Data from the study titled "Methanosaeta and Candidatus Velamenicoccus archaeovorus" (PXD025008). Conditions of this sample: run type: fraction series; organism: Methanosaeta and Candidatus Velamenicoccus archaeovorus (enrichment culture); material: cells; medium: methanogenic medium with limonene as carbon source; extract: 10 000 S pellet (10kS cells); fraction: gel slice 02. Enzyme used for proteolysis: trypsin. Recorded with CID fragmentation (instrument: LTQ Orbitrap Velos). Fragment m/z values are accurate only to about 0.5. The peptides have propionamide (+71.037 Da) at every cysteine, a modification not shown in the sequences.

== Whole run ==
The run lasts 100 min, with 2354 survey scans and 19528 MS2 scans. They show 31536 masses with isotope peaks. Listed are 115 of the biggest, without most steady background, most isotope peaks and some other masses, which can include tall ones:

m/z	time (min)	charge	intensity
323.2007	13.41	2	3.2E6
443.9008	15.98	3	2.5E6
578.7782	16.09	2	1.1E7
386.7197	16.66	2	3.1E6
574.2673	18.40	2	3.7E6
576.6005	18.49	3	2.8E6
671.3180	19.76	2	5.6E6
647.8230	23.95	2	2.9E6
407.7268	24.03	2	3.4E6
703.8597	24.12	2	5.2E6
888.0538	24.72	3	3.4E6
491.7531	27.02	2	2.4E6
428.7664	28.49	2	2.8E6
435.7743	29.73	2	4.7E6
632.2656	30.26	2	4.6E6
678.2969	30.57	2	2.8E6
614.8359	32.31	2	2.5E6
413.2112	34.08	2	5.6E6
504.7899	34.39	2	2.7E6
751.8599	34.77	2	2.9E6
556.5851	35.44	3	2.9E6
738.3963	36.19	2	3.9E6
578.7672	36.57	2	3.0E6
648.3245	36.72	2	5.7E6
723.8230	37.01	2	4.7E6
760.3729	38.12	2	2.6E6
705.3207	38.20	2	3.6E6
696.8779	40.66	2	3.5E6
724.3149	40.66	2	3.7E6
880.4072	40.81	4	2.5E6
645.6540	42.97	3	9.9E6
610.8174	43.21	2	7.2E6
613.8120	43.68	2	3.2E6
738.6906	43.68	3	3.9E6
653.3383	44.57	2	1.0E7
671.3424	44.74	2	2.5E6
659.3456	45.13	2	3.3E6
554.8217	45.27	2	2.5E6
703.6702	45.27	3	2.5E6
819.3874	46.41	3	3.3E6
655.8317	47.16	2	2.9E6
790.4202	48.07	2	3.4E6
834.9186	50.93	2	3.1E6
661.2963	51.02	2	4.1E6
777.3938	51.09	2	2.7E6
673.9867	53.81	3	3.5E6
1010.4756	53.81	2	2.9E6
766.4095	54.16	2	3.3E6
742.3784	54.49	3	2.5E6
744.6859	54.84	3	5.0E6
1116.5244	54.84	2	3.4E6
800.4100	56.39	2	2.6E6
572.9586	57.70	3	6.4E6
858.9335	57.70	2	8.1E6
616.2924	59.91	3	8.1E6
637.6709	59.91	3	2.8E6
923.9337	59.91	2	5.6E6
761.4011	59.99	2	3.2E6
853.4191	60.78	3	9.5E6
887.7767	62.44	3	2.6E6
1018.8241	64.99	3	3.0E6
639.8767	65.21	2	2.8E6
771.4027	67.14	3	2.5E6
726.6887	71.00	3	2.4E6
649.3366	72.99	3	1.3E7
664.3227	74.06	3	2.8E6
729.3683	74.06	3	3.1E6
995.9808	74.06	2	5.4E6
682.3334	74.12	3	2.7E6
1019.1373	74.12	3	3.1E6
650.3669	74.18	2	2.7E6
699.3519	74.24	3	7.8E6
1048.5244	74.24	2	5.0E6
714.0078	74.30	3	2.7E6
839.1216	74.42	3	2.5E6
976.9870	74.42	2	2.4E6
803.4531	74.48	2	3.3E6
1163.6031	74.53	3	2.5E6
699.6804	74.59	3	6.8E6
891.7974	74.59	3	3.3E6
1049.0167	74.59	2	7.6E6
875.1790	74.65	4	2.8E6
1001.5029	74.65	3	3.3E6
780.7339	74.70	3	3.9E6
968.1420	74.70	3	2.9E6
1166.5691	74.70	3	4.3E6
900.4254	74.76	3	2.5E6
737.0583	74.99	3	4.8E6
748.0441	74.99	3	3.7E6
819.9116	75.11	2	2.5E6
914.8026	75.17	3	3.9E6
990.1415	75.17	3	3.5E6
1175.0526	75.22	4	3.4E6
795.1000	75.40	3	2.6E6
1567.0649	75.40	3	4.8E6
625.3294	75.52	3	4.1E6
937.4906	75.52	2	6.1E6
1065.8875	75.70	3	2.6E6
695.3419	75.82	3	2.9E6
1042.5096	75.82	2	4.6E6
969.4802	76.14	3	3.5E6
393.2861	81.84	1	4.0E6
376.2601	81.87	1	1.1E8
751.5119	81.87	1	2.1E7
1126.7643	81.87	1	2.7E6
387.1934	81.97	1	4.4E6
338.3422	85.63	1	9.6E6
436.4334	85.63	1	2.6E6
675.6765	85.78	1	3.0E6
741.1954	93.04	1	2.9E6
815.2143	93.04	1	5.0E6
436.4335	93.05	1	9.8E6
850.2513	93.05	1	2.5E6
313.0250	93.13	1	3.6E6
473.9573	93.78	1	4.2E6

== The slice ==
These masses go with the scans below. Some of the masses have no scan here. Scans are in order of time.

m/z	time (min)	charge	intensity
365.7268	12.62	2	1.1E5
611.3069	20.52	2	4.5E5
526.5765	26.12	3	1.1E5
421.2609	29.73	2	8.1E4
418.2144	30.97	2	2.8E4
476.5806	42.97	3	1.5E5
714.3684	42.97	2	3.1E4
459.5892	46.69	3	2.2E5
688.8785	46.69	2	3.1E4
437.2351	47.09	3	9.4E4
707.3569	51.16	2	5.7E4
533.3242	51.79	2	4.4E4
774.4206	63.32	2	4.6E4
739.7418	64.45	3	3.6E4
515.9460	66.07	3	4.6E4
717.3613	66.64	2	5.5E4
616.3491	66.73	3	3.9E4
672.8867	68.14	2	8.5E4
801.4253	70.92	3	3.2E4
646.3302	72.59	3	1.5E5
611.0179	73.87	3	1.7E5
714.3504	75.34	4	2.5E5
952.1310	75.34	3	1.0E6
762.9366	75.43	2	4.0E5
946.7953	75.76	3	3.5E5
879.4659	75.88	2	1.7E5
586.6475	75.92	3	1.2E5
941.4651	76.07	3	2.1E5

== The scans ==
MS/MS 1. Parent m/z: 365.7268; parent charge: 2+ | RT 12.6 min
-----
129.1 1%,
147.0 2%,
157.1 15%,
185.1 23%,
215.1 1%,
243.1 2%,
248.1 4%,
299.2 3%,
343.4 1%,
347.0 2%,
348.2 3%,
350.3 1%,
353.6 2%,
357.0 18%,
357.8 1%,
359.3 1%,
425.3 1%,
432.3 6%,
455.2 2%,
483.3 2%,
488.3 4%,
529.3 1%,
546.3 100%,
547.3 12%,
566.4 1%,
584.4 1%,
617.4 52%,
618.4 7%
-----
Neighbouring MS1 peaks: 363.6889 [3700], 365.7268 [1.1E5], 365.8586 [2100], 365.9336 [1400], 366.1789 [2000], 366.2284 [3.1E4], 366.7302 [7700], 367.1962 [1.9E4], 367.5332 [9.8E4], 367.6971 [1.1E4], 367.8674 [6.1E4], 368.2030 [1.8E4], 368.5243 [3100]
Possible identities:
1. IANAITK	0.99
Interpreted peaks:
147.0,y1
248.1,y2
432.3,y4
546.3,y5
617.4,y6
185.1,b2
299.2,b3
483.3,b5
157.1,a2
357.0,p-H2O^2+
547.3,y5 M+1
618.4,y6 M+1

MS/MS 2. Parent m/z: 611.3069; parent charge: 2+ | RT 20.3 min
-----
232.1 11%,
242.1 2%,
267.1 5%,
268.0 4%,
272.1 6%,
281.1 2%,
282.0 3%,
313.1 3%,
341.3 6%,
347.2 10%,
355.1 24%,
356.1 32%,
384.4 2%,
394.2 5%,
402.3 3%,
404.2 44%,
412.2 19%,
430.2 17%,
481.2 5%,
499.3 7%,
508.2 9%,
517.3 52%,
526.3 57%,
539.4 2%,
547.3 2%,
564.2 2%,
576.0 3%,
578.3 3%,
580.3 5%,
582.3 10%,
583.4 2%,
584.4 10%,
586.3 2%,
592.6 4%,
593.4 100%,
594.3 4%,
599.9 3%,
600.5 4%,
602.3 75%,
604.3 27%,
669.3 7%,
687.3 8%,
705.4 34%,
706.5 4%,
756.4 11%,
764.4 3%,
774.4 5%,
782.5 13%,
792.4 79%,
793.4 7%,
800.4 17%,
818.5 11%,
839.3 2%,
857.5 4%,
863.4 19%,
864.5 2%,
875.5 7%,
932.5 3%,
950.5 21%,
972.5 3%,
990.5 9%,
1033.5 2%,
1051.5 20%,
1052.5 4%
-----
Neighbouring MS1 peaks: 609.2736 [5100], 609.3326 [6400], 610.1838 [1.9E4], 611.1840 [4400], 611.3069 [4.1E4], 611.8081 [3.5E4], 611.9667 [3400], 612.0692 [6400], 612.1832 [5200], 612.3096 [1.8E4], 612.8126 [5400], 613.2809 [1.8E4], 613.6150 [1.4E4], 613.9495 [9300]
Possible identities:
1. AVTSASTSLGDGR	0.99
Interpreted peaks:
232.1,y2
347.2,y3
404.2,y4
604.3,y6
705.4,y7
792.4,y8
863.4,y9
950.5,y10
1051.5,y11
526.3,y11^2+
576.0,y12^2+
272.1,b3
430.2,b5
818.5,b9
875.5,b10
990.5,b11
586.3,y6-H2O
774.4,y8-H2O
932.5,y10-H2O
1033.5,y11-H2O
341.3,b4-H2O
412.2,b5-H2O
800.4,b9-H2O
857.5,b10-H2O
972.5,b11-H2O
402.3,a5
517.3,y5 or b6
687.3,b8-H2O or y7-H2O
602.3,p-H2O^2+
706.5,y7 M+1
793.4,y8 M+1
864.5,y9 M+1
1052.5,y11 M+1

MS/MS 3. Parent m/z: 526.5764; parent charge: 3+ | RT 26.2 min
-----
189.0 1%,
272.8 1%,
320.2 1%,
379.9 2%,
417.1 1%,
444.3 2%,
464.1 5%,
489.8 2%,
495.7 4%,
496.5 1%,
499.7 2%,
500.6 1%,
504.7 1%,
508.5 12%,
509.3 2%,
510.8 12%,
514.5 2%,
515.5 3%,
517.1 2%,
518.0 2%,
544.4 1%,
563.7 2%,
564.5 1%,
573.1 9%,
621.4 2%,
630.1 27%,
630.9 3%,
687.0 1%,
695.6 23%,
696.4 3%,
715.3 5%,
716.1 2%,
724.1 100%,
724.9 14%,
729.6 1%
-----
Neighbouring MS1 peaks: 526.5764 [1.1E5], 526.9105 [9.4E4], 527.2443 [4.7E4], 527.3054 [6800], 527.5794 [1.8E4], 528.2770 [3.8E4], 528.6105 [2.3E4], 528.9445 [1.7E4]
Possible identities:
1. MGMNEQEVDNVRR	0.99
Interpreted peaks:
379.9,y6^2+
444.3,y7^2+
508.5,y8^2+
573.1,y9^2+
630.1,y10^2+
695.6,y11^2+
464.1,y11^3+
724.1,y12^2+
518.0,b9^2+

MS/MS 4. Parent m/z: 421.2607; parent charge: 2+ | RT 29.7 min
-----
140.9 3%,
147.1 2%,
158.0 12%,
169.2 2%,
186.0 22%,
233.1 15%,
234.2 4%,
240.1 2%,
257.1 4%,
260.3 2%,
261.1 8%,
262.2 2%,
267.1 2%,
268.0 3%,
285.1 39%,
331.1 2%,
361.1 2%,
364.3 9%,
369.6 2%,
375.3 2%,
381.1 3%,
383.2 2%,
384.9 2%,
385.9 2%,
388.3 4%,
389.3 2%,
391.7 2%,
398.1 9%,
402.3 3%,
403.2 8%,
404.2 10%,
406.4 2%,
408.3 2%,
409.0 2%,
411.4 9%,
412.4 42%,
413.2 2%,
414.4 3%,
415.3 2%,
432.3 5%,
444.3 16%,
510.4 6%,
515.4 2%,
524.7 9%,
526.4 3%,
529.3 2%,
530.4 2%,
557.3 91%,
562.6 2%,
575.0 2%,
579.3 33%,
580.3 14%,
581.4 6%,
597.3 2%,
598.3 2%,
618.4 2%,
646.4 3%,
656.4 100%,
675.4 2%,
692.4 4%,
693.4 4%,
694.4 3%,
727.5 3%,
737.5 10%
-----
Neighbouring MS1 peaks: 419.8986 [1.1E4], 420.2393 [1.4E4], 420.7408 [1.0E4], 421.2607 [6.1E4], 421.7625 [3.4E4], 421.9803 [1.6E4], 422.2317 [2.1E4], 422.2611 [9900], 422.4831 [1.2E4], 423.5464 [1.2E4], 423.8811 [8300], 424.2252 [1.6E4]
Possible identities:
1. NAVLPLSK	0.99
Interpreted peaks:
234.2,y2
444.3,y4
557.3,y5
656.4,y6
727.5,y7
364.3,y7^2+
186.0,b2
285.1,b3
398.1,b4
268.0,b3-NH3
158.0,a2
257.1,a3
412.4,p-H2O^2+

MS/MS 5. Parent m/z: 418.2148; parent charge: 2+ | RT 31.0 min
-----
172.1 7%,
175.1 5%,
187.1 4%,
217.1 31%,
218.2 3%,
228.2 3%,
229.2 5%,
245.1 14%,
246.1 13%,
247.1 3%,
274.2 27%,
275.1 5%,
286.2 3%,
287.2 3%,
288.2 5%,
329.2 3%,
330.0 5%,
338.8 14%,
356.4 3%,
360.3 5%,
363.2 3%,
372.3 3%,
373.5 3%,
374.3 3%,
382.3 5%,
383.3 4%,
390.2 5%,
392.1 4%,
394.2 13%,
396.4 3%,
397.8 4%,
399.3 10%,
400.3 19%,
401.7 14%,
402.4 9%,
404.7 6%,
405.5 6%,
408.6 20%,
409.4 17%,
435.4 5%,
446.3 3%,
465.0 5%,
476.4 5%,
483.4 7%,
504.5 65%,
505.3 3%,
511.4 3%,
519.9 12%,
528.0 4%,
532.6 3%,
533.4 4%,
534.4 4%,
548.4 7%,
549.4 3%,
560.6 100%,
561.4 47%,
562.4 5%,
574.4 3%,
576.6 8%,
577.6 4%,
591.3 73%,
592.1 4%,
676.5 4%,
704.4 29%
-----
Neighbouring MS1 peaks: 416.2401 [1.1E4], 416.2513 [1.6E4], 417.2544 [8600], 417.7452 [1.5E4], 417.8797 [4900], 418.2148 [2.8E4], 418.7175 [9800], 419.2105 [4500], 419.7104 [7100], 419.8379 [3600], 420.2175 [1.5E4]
Possible identities:
1. MLDLSEK	0.60
Interpreted peaks:
363.2,y3
476.4,y4
591.3,y5
704.4,y6
245.1,b2
360.3,b3
560.6,b5
574.4,y5-NH3
217.1,a2
561.4,b5 M+1

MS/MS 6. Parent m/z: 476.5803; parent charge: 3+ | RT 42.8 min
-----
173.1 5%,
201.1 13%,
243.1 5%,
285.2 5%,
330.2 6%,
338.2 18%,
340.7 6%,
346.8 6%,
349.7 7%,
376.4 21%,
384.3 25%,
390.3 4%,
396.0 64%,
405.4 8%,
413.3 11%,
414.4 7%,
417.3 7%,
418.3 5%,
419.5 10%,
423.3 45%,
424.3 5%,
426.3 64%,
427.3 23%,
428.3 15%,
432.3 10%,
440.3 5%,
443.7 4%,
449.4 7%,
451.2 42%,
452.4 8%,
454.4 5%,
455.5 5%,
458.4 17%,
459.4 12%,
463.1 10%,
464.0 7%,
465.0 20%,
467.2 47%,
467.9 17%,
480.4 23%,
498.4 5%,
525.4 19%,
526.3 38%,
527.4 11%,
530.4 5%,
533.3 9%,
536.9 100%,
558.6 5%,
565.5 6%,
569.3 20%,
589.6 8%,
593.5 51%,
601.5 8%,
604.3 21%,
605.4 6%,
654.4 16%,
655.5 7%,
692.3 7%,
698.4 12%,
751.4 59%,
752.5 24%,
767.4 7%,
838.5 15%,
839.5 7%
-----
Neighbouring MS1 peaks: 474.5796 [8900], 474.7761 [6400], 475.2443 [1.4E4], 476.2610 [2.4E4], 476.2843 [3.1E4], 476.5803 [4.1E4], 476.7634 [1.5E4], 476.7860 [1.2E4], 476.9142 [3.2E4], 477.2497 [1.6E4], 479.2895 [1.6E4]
Possible identities:
1. EILINFEHQER	0.99
Interpreted peaks:
432.3,y3
569.3,y4
285.2,y4^2+
698.4,y5
349.7,y5^2+
423.3,y6^2+
480.4,y7^2+
536.9,y8^2+
593.5,y9^2+
396.0,y9^3+
243.1,b2
338.2,b3-H2O
451.2,b4-H2O
452.4,b4-H2O M+1

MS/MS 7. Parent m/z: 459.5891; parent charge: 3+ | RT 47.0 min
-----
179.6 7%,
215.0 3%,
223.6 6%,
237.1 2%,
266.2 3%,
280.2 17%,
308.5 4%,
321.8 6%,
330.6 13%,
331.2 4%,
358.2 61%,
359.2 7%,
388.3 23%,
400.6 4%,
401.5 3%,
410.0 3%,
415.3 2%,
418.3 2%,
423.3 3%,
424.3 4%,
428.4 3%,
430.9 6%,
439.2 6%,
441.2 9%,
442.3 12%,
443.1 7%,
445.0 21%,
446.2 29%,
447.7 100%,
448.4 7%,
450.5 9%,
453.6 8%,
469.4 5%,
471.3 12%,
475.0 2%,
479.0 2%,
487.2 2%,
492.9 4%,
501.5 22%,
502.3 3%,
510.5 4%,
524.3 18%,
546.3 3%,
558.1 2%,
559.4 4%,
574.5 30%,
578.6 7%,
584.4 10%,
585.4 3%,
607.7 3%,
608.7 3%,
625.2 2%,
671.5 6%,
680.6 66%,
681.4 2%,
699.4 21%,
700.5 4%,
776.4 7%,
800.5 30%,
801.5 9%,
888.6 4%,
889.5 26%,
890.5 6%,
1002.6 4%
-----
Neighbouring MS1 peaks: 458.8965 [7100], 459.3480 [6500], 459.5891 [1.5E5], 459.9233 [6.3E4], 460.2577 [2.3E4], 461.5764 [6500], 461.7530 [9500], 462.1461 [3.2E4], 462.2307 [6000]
Possible identities:
1. QTPHITDLLPGGK	0.99
Interpreted peaks:
358.2,y4
179.6,y4^2+
471.3,y5
584.4,y6
699.4,y7
800.5,y8
574.5,y11^2+
510.5,b9^2+
446.2,b4-H2O
330.6,b6-H2O^2+
388.3,b7-H2O^2+
889.5,b8-NH3
445.0,b8-H2O^2+
1002.6,b9-NH3
501.5,b9-H2O^2+
359.2,y4 M+1
585.4,y6 M+1
700.5,y7 M+1
801.5,y8 M+1
890.5,b8-NH3 M+1

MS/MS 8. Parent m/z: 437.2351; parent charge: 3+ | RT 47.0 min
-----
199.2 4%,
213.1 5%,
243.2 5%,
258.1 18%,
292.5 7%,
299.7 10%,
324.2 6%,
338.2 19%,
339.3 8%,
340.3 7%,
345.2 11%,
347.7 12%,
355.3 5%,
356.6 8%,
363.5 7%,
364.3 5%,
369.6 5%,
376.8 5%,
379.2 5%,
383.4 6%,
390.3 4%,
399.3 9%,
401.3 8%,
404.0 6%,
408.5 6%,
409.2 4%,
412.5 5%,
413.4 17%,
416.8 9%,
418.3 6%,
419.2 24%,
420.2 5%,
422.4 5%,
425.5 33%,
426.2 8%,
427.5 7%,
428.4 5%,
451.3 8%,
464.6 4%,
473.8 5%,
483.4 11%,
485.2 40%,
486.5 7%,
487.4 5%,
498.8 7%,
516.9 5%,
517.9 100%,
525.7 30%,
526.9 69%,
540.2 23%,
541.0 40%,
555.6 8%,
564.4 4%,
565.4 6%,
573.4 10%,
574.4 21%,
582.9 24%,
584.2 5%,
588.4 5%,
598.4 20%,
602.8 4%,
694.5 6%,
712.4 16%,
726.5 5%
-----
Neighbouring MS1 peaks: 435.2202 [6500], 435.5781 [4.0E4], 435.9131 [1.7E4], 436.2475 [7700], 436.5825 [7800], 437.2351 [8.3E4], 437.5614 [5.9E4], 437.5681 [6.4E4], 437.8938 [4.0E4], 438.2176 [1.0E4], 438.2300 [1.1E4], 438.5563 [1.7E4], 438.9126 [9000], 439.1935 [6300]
Possible identities: unassigned

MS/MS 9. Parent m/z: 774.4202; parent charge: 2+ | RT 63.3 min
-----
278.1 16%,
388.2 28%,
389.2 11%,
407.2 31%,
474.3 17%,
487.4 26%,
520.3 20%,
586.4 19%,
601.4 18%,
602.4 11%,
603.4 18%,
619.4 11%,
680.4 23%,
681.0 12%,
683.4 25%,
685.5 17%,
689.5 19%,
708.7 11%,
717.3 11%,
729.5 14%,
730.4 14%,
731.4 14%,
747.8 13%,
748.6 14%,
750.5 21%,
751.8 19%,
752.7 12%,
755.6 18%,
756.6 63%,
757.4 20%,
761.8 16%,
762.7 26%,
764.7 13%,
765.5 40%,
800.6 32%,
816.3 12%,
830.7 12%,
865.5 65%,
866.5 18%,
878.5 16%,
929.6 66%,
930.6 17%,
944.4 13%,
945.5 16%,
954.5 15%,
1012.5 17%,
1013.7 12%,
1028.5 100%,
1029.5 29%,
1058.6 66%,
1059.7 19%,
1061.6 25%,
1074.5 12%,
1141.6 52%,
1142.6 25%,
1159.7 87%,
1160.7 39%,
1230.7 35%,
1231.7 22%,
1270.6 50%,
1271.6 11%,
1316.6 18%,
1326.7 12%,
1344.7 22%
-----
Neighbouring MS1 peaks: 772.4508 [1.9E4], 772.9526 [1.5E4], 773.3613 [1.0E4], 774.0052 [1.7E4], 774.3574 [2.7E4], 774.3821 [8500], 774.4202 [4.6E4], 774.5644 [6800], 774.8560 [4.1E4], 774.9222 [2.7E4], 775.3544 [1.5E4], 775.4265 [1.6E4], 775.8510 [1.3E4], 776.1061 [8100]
Possible identities:
1. LGFATEEDVVVALGK	0.99
Interpreted peaks:
388.2,y4
487.4,y5
586.4,y6
685.5,y7
800.6,y8
929.6,y9
1058.6,y10
1159.7,y11
1230.7,y12
689.5,y13^2+
389.2,b4
619.4,b6
1061.6,b10
1344.7,b13
601.4,b6-H2O
730.4,b7-H2O
944.4,b9-H2O
1326.7,b13-H2O
765.5,p-H2O^2+
930.6,y9 M+1
1059.7,y10 M+1

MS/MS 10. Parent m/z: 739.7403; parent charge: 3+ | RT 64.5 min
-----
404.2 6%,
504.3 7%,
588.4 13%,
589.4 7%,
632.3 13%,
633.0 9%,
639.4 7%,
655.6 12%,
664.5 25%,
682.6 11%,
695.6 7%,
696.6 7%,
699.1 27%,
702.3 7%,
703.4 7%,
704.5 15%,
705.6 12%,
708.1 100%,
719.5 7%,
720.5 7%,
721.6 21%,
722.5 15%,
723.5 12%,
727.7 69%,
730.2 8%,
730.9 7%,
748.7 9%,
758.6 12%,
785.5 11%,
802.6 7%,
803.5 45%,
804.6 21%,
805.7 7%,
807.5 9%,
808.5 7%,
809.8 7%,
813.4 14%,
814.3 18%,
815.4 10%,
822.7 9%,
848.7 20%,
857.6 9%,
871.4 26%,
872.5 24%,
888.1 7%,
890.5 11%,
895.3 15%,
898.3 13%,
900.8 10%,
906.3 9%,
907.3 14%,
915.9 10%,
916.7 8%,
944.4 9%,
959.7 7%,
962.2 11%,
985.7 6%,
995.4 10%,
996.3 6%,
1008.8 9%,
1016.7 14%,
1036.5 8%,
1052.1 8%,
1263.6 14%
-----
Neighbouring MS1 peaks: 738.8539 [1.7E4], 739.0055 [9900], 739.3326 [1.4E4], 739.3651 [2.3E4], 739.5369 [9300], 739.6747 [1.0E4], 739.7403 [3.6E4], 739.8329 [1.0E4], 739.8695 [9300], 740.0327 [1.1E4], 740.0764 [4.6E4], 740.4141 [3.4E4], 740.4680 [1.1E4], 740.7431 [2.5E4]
Possible identities:
1. FEQVSLVSPVGTGGTGLGLSIAK	0.90
Interpreted peaks:
588.4,y6
758.6,y8
664.5,y15^2+
708.1,y16^2+
814.3,y18^2+
857.6,y19^2+
907.3,y20^2+
504.3,b4
704.5,b6
803.5,b7
890.5,b8
900.8,b19^2+
944.4,b20^2+
1036.5,b22^2+
785.5,b7-H2O
721.6,b15-H2O^2+
804.6,b7 M+1

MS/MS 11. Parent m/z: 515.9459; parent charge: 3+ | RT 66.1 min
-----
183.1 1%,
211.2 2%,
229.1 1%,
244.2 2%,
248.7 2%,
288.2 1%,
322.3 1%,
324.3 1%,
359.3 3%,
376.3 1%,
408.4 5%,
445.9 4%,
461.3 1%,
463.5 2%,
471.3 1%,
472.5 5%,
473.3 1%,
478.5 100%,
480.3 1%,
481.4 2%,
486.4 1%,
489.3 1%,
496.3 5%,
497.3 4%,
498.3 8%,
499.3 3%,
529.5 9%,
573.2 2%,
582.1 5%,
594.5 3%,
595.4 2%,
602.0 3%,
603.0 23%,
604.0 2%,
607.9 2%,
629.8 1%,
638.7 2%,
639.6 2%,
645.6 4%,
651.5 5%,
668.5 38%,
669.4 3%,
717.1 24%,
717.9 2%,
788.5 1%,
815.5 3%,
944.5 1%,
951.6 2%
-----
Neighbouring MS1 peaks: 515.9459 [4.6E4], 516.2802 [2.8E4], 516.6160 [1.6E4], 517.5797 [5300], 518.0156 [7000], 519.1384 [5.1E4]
Possible identities:
1. LPMFLEGYVHALR	0.99
Interpreted peaks:
359.3,y3
496.3,y4
815.5,y7
408.4,y7^2+
529.5,y9^2+
603.0,y10^2+
668.5,y11^2+
717.1,y12^2+
478.5,y12^3+ or y4-H2O

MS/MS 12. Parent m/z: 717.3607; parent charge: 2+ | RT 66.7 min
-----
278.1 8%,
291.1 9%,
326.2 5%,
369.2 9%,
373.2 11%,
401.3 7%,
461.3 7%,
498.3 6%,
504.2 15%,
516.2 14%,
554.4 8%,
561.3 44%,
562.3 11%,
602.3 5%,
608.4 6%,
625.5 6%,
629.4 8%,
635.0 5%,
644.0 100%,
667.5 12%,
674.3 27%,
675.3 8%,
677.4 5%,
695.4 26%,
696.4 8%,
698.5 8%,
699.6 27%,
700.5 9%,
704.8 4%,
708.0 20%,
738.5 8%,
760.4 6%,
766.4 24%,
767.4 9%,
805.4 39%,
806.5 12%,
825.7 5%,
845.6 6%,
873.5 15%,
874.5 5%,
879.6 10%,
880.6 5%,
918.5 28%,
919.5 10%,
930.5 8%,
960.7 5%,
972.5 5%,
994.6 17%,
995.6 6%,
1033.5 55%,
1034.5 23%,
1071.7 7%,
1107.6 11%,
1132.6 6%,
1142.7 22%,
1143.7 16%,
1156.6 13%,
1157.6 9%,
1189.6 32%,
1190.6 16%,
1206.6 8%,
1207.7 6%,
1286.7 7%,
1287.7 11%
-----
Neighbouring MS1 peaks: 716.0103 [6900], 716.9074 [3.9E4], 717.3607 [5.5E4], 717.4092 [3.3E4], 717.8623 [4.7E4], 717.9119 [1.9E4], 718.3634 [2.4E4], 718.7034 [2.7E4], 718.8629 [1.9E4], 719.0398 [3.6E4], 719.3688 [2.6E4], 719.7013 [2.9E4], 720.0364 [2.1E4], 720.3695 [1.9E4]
Possible identities:
1. FPGVDIMLGPEMK	0.99
Interpreted peaks:
278.1,y2
504.2,y4
561.3,y5
674.3,y6
805.4,y7
918.5,y8
1033.5,y9
1132.6,y10
1189.6,y11
1286.7,y12
644.0,y12^2+
401.3,b4
516.2,b5
629.4,b6
760.4,b7
873.5,b8
930.5,b9
1156.6,b11
1287.7,b12
498.3,b5-H2O
373.2,a4
562.3,y5 M+1
675.3,y6 M+1
806.5,y7 M+1
874.5,b8 M+1
919.5,y8 M+1
1034.5,y9 M+1
1157.6,b11 M+1
1190.6,y11 M+1

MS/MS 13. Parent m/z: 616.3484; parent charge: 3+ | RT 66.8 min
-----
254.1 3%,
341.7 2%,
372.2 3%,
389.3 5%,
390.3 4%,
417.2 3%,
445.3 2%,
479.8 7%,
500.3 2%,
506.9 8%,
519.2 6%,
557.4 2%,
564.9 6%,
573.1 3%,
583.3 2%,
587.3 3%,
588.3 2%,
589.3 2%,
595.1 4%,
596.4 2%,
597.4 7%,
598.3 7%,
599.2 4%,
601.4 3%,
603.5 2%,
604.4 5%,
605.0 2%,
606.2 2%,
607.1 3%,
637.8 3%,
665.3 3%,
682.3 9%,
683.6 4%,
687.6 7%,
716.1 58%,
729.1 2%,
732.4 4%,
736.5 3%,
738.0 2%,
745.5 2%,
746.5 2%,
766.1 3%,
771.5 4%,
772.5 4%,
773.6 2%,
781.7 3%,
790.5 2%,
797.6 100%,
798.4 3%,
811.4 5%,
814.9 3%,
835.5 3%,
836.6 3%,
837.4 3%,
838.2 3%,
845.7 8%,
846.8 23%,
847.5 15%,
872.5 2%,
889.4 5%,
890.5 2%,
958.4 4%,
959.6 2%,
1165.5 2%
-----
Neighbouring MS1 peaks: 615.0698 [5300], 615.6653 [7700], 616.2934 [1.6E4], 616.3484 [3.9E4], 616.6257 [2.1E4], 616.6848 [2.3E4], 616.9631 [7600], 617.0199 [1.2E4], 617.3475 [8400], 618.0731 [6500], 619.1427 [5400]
Possible identities:
1. GPVYGVM(+15.99)DLKDVALLIK	0.99
Interpreted peaks:
557.4,y5
771.5,y7
506.9,y9^2+
687.6,y12^2+
716.1,y13^2+
797.6,y14^2+
846.8,y15^2+
254.1,b3
417.2,b4
835.5,b8
596.4,b11^2+
738.0,b14^2+

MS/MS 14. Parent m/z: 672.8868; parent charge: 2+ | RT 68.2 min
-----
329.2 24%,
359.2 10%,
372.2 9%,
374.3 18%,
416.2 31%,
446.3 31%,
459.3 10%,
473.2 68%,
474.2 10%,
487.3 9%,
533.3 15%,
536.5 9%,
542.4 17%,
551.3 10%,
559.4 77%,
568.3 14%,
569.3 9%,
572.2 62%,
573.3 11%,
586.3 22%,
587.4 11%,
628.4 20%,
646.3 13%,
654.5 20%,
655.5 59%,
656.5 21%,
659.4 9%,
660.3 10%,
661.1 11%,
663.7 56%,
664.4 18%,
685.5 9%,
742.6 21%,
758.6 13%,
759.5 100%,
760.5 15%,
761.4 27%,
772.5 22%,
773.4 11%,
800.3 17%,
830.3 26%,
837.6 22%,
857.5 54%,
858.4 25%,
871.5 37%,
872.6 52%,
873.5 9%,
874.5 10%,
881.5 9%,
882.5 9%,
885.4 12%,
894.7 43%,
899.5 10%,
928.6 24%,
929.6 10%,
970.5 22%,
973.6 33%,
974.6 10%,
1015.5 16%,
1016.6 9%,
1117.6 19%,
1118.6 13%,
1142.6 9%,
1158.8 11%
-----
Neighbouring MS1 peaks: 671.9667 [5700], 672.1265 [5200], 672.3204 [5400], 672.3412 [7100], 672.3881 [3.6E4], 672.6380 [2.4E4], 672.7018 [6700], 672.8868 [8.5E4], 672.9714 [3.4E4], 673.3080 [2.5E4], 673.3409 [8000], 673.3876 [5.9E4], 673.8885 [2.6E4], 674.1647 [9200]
Possible identities:
1. WGQTLSLLSALR	0.99
Interpreted peaks:
359.2,y3
446.3,y4
559.4,y5
759.5,y7
872.6,y8
973.6,y9
487.3,y9^2+
1158.8,y11
372.2,b3
473.2,b4
586.3,b5
899.5,b8
654.5,y6-H2O
568.3,b5-H2O
881.5,b8-H2O
542.4,y5-NH3 or y10-H2O^2+
663.7,p-H2O^2+
474.2,b4 M+1
587.4,b5 M+1
760.5,y7 M+1
873.5,y8 M+1
974.6,y9 M+1

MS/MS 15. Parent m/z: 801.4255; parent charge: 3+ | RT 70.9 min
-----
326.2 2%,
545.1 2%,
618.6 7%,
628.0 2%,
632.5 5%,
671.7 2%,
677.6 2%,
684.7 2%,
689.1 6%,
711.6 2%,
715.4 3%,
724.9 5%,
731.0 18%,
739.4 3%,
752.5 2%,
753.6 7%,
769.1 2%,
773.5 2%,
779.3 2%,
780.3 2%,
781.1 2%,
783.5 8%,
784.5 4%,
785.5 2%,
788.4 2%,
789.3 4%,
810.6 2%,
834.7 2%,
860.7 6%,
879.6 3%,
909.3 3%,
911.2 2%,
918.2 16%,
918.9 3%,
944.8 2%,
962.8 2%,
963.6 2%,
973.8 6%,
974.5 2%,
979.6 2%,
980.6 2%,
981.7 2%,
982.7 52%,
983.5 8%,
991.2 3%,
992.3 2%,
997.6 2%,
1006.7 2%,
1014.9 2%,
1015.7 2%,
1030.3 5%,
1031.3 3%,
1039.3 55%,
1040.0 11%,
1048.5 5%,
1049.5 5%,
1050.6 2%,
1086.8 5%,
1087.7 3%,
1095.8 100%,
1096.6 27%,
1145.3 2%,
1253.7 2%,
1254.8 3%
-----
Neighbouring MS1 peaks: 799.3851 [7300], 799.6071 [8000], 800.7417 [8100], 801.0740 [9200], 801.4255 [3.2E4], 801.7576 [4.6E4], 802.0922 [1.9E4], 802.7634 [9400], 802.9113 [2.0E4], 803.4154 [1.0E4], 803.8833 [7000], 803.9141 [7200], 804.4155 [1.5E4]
Possible identities:
1. LVIIEDTLELNTLREDSWSR	0.99
Interpreted peaks:
779.3,y6
1048.5,y8
632.5,y10^2+
689.1,y11^2+
753.6,y12^2+
860.7,y14^2+
918.2,y15^2+
982.7,y16^2+
1039.3,y17^2+
1095.8,y18^2+
731.0,y18^3+
1145.3,y19^2+
1253.7,b11
879.6,b8-H2O

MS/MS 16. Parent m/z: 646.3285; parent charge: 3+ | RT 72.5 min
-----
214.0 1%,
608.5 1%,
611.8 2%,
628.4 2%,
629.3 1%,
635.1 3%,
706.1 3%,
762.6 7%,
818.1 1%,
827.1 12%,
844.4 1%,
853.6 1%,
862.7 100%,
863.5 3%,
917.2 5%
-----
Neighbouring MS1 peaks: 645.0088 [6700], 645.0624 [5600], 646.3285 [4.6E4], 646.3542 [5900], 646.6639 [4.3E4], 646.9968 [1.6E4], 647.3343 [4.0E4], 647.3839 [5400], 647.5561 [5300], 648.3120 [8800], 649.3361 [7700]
Possible identities:
1. NVAELENLVWDHLQEK	0.90
Interpreted peaks:
706.1,y11^2+
762.6,y12^2+
827.1,y13^2+
862.7,y14^2+
214.0,b2
628.4,a6

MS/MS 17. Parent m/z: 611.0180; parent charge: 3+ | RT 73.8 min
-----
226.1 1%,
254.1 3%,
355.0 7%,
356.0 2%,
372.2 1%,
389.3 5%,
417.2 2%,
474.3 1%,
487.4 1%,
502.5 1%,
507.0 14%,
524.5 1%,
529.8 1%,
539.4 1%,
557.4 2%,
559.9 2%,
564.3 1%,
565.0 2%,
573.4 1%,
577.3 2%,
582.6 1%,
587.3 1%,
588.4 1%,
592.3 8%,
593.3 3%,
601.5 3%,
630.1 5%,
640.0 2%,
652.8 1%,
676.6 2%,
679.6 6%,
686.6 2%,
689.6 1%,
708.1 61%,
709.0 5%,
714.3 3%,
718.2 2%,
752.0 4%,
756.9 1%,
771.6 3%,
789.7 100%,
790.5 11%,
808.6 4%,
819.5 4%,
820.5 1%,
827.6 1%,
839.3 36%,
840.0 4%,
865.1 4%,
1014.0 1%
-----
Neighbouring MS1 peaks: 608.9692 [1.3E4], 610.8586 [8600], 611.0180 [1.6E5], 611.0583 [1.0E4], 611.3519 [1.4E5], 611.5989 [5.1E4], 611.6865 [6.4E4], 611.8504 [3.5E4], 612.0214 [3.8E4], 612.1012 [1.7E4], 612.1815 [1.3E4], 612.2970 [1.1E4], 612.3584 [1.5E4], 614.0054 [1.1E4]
Against scan 13, the neutral mass is about 15.99 Da lighter. Recurring here: scan 13's b3, b4, y7 and y9^2+. Moved by the same mass, divided by the ion's charge: scan 13's b8 to 819.5, y12^2+ to 679.6, y13^2+ to 708.1, y14^2+ to 789.7, y15^2+ to 839.3.
Possible identities:
1. GPVYGVMDLKDVALLIK	0.99
Interpreted peaks:
771.6,y7
507.0,y9^2+
630.1,y11^2+
679.6,y12^2+
708.1,y13^2+
789.7,y14^2+
839.3,y15^2+
592.3,y16^3+
254.1,b3
417.2,b4
819.5,b8
389.3,a4
820.5,b8 M+1

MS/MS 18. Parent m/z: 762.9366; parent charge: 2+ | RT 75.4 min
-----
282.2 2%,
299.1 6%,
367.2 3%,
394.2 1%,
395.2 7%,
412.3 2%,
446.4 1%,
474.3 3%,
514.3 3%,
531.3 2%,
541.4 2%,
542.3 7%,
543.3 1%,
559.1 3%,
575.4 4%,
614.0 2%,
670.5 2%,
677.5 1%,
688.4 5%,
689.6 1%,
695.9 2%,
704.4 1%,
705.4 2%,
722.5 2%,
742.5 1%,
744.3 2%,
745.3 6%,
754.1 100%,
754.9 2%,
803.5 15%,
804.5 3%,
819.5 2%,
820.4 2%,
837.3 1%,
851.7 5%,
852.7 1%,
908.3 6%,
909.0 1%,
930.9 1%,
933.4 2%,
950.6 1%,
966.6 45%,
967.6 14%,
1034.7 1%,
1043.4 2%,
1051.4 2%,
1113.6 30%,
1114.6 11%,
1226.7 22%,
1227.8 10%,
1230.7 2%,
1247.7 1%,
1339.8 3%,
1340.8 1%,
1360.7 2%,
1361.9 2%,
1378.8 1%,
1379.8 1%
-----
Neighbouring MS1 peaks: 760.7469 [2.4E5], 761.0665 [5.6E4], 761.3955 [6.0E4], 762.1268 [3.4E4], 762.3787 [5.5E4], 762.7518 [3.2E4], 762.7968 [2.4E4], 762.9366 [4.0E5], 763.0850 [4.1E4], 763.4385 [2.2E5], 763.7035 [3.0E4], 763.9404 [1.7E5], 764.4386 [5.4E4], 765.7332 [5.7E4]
Possible identities:
1. QGILFYDITTLLK	0.99
Interpreted peaks:
474.3,y4
575.4,y5
688.4,y6
803.5,y7
966.6,y8
1113.6,y9
1226.7,y10
1339.8,y11
299.1,b3
950.6,b8
282.2,b3-NH3
395.2,b4-NH3
542.3,b5-NH3
819.5,b7-H2O
1361.9,b12-NH3
754.1,p-H2O^2+
543.3,b5-NH3 M+1
689.6,y6 M+1
804.5,y7 M+1
967.6,y8 M+1
1114.6,y9 M+1
1227.8,y10 M+1
1340.8,y11 M+1

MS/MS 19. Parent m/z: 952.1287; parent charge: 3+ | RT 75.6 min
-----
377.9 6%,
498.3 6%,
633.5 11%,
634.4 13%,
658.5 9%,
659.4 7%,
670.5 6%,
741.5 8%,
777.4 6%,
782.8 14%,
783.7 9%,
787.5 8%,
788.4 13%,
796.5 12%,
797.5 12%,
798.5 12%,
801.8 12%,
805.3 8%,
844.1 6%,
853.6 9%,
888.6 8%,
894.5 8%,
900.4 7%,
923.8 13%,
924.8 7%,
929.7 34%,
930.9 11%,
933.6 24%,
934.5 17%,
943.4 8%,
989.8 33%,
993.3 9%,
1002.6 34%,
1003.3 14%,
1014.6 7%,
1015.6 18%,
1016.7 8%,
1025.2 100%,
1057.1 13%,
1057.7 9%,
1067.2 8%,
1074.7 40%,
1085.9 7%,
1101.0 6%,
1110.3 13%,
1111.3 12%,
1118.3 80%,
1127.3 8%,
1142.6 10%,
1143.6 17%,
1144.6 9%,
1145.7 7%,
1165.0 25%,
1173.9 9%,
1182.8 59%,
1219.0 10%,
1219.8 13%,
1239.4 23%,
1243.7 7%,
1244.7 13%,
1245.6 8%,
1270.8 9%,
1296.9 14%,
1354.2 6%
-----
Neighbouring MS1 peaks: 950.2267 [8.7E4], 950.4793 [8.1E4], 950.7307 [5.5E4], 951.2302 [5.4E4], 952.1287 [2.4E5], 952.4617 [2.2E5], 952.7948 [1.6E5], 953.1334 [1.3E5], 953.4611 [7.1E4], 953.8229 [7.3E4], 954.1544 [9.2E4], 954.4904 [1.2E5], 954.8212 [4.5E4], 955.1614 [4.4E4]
Possible identities:
1. M(+15.99)DDLESVASDLSAVLGSVSPIKDM(+15.99)QSK	0.90
Interpreted peaks:
888.6,y17^2+
989.8,y19^2+
1025.2,y20^2+
1074.7,y21^2+
1118.3,y22^2+
1182.8,y23^2+
1239.4,y24^2+
1296.9,y25^2+
1354.2,y26^2+
894.5,b18-H2O^2+
788.4,y15^2+ or b7-H2O
1173.9,b23^2+ or y23-H2O^2+

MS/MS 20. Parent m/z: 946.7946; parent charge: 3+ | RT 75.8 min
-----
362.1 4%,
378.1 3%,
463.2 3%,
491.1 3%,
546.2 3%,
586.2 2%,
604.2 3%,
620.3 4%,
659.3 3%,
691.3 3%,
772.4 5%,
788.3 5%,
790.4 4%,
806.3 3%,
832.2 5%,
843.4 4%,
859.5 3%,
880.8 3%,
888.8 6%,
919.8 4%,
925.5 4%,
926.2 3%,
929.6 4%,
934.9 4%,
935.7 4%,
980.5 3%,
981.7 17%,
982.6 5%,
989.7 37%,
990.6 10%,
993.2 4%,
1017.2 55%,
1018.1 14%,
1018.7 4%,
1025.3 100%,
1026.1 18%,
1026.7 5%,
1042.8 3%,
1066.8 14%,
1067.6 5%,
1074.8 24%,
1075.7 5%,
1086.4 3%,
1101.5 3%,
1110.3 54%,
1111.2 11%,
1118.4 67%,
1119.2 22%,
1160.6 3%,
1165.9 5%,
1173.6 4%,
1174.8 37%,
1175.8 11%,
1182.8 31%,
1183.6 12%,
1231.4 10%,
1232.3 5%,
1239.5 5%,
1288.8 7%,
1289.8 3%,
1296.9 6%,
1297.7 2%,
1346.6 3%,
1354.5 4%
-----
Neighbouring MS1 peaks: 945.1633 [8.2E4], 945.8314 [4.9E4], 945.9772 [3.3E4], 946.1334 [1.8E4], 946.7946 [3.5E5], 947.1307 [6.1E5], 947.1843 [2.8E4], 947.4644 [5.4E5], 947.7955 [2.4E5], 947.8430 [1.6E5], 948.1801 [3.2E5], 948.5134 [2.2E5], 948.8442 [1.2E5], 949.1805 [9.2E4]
Relative to scan 19, the neutral mass is about 16.00 Da lighter. Recurring here: scan 19's y19^2+, y20^2+, y21^2+, y22^2+, y23^2+ and y25^2+.
Possible identities:
1. MDDLESVASDLSAVLGSVSPIKDM(+15.99)QSK	0.55
2. M(+15.99)DDLESVASDLSAVLGSVSPIKDMQSK	0.45
The fragments leave the site open.
Interpreted peaks, taking the likeliest candidate:
832.2,y16^2+
989.7,y19^2+
1025.3,y20^2+
1074.8,y21^2+
1118.4,y22^2+
1182.8,y23^2+
1296.9,y25^2+
604.2,b5
691.3,b6
790.4,b7
586.2,b5-H2O
772.4,b7-H2O
843.4,b8-H2O

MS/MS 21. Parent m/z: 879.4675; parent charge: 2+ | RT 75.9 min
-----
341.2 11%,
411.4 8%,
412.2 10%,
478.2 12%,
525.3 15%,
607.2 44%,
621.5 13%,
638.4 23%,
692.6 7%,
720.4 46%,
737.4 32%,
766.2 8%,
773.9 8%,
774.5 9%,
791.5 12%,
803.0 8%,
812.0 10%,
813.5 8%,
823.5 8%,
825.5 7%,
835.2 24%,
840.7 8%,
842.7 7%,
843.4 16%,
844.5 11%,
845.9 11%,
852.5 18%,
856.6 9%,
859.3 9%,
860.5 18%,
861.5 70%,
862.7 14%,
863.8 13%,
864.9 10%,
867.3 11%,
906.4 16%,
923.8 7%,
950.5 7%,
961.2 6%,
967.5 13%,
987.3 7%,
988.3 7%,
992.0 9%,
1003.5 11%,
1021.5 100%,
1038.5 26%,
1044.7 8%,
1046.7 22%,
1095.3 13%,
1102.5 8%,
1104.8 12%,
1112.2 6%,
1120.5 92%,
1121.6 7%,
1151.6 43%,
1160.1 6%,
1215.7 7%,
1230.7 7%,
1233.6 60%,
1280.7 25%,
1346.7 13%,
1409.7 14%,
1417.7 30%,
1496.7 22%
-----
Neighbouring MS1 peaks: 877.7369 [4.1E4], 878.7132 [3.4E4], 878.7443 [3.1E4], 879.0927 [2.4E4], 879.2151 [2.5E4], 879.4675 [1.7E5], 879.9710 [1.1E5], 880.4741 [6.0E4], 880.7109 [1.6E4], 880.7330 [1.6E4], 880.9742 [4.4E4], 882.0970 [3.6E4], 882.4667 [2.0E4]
Possible identities:
1. NLIAILVDDAIEESSR	0.99
Interpreted peaks:
478.2,y4
607.2,y5
720.4,y6
791.5,y7
906.4,y8
1021.5,y9
1120.5,y10
1233.6,y11
1346.7,y12
1417.7,y13
341.2,b3
412.2,b4
525.3,b5
638.4,b6
737.4,b7
852.5,b8
967.5,b9
1038.5,b10
1151.6,b11
1280.7,b12
1409.7,b13
1496.7,b14
1003.5,y9-H2O
1102.5,y10-H2O
1215.7,y11-H2O
813.5,y15-H2O^2+
621.5,b6-NH3
950.5,b9-NH3
1121.6,y10 M+1

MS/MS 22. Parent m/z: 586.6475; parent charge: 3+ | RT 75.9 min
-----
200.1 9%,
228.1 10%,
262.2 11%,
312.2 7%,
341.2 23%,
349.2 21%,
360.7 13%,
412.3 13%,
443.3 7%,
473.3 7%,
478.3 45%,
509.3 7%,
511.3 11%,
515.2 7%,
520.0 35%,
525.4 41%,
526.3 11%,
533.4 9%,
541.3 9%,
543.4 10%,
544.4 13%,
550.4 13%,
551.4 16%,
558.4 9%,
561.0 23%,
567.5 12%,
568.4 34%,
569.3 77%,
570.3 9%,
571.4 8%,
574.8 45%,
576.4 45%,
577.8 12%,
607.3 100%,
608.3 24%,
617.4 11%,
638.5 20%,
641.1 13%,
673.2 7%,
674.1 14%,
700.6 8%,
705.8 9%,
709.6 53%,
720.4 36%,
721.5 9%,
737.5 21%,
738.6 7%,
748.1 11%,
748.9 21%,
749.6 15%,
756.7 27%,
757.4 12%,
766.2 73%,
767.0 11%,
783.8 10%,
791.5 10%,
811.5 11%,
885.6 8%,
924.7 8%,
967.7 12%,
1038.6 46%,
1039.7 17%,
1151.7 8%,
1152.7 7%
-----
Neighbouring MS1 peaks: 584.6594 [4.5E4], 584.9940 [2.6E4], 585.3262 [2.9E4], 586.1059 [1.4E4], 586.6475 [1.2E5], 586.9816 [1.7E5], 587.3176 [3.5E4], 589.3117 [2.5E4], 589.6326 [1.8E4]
The same neutral mass as scan 21, at another charge and at about the same time. Recurring here: that scan's b7, b9, b10, b11, y4, y5, y6 and y7.
Possible identities:
1. NLIAILVDDAIEESSR	0.99
Interpreted peaks:
262.2,y2
349.2,y3
478.3,y4
607.3,y5
720.4,y6
360.7,y6^2+
791.5,y7
561.0,y10^2+
617.4,y11^2+
674.1,y12^2+
709.6,y13^2+
766.2,y14^2+
228.1,b2
341.2,b3
412.3,b4
525.4,b5
638.5,b6
737.5,b7
967.7,b9
1038.6,b10
520.0,b10^2+
1151.7,b11
576.4,b11^2+
641.1,b12^2+
748.9,b14^2+
567.5,b11-H2O^2+
200.1,a2
526.3,b5 M+1
608.3,y5 M+1
721.5,y6 M+1
738.6,b7 M+1
1039.7,b10 M+1
1152.7,b11 M+1

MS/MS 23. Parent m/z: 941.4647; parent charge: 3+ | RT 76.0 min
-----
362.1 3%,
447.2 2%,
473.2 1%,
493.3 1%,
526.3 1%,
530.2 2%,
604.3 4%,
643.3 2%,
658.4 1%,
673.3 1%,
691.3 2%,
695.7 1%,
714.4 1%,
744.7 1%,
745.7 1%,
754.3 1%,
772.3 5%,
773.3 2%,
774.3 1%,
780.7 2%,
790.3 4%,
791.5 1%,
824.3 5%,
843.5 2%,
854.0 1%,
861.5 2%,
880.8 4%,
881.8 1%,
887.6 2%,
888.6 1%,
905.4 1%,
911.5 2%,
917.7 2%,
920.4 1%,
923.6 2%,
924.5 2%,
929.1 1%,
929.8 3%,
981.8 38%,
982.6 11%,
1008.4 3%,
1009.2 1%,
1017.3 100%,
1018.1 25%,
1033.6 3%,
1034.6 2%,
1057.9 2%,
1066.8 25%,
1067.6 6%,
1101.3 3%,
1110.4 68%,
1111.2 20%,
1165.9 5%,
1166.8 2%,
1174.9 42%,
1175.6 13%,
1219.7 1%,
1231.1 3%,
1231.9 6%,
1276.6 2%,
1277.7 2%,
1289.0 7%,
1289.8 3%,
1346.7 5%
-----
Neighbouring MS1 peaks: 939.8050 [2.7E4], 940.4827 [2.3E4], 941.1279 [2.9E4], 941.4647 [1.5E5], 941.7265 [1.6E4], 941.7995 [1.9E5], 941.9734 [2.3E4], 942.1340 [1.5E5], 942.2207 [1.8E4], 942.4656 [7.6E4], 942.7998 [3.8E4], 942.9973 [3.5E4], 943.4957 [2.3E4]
Possible identities:
1. MDDLESVASDLSAVLGSVSPIKDMQSK	0.99
Interpreted peaks:
1033.6,y9
880.8,y17^2+
981.8,y19^2+
1017.3,y20^2+
1066.8,y21^2+
1110.4,y22^2+
1174.9,y23^2+
362.1,b3
604.3,b5
691.3,b6
790.3,b7
772.3,b7-H2O
773.3,b7-H2O M+1
791.5,b7 M+1
1034.6,y9 M+1

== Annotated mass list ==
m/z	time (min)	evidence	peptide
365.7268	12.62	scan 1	IANAITK
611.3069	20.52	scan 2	AVTSASTSLGDGR
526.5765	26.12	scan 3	MGMNEQEVDNVRR
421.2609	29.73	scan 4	NAVLPLSK
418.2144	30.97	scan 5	MLDLSEK (uncertain)
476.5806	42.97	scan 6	EILINFEHQER
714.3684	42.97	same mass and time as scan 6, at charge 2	EILINFEHQER
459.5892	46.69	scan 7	QTPHITDLLPGGK
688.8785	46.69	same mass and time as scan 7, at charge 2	QTPHITDLLPGGK
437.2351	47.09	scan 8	unlabelled
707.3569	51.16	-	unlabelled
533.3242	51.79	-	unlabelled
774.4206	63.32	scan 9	LGFATEEDVVVALGK
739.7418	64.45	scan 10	FEQVSLVSPVGTGGTGLGLSIAK
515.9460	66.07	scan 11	LPMFLEGYVHALR
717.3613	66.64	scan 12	FPGVDIMLGPEMK
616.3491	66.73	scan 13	GPVYGVM(+15.99)DLKDVALLIK
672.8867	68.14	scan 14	WGQTLSLLSALR
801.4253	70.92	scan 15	LVIIEDTLELNTLREDSWSR
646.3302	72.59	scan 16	NVAELENLVWDHLQEK
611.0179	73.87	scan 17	GPVYGVMDLKDVALLIK
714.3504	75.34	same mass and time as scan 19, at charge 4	M(+15.99)DDLESVASDLSAVLGSVSPIKDM(+15.99)QSK
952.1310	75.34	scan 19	M(+15.99)DDLESVASDLSAVLGSVSPIKDM(+15.99)QSK
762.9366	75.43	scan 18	QGILFYDITTLLK
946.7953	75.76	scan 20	MDDLESVASDLSAVLGSVSPIKDM(+15.99)QSK (site uncertain)
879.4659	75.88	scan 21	NLIAILVDDAIEESSR
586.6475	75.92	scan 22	NLIAILVDDAIEESSR
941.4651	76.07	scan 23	MDDLESVASDLSAVLGSVSPIKDMQSK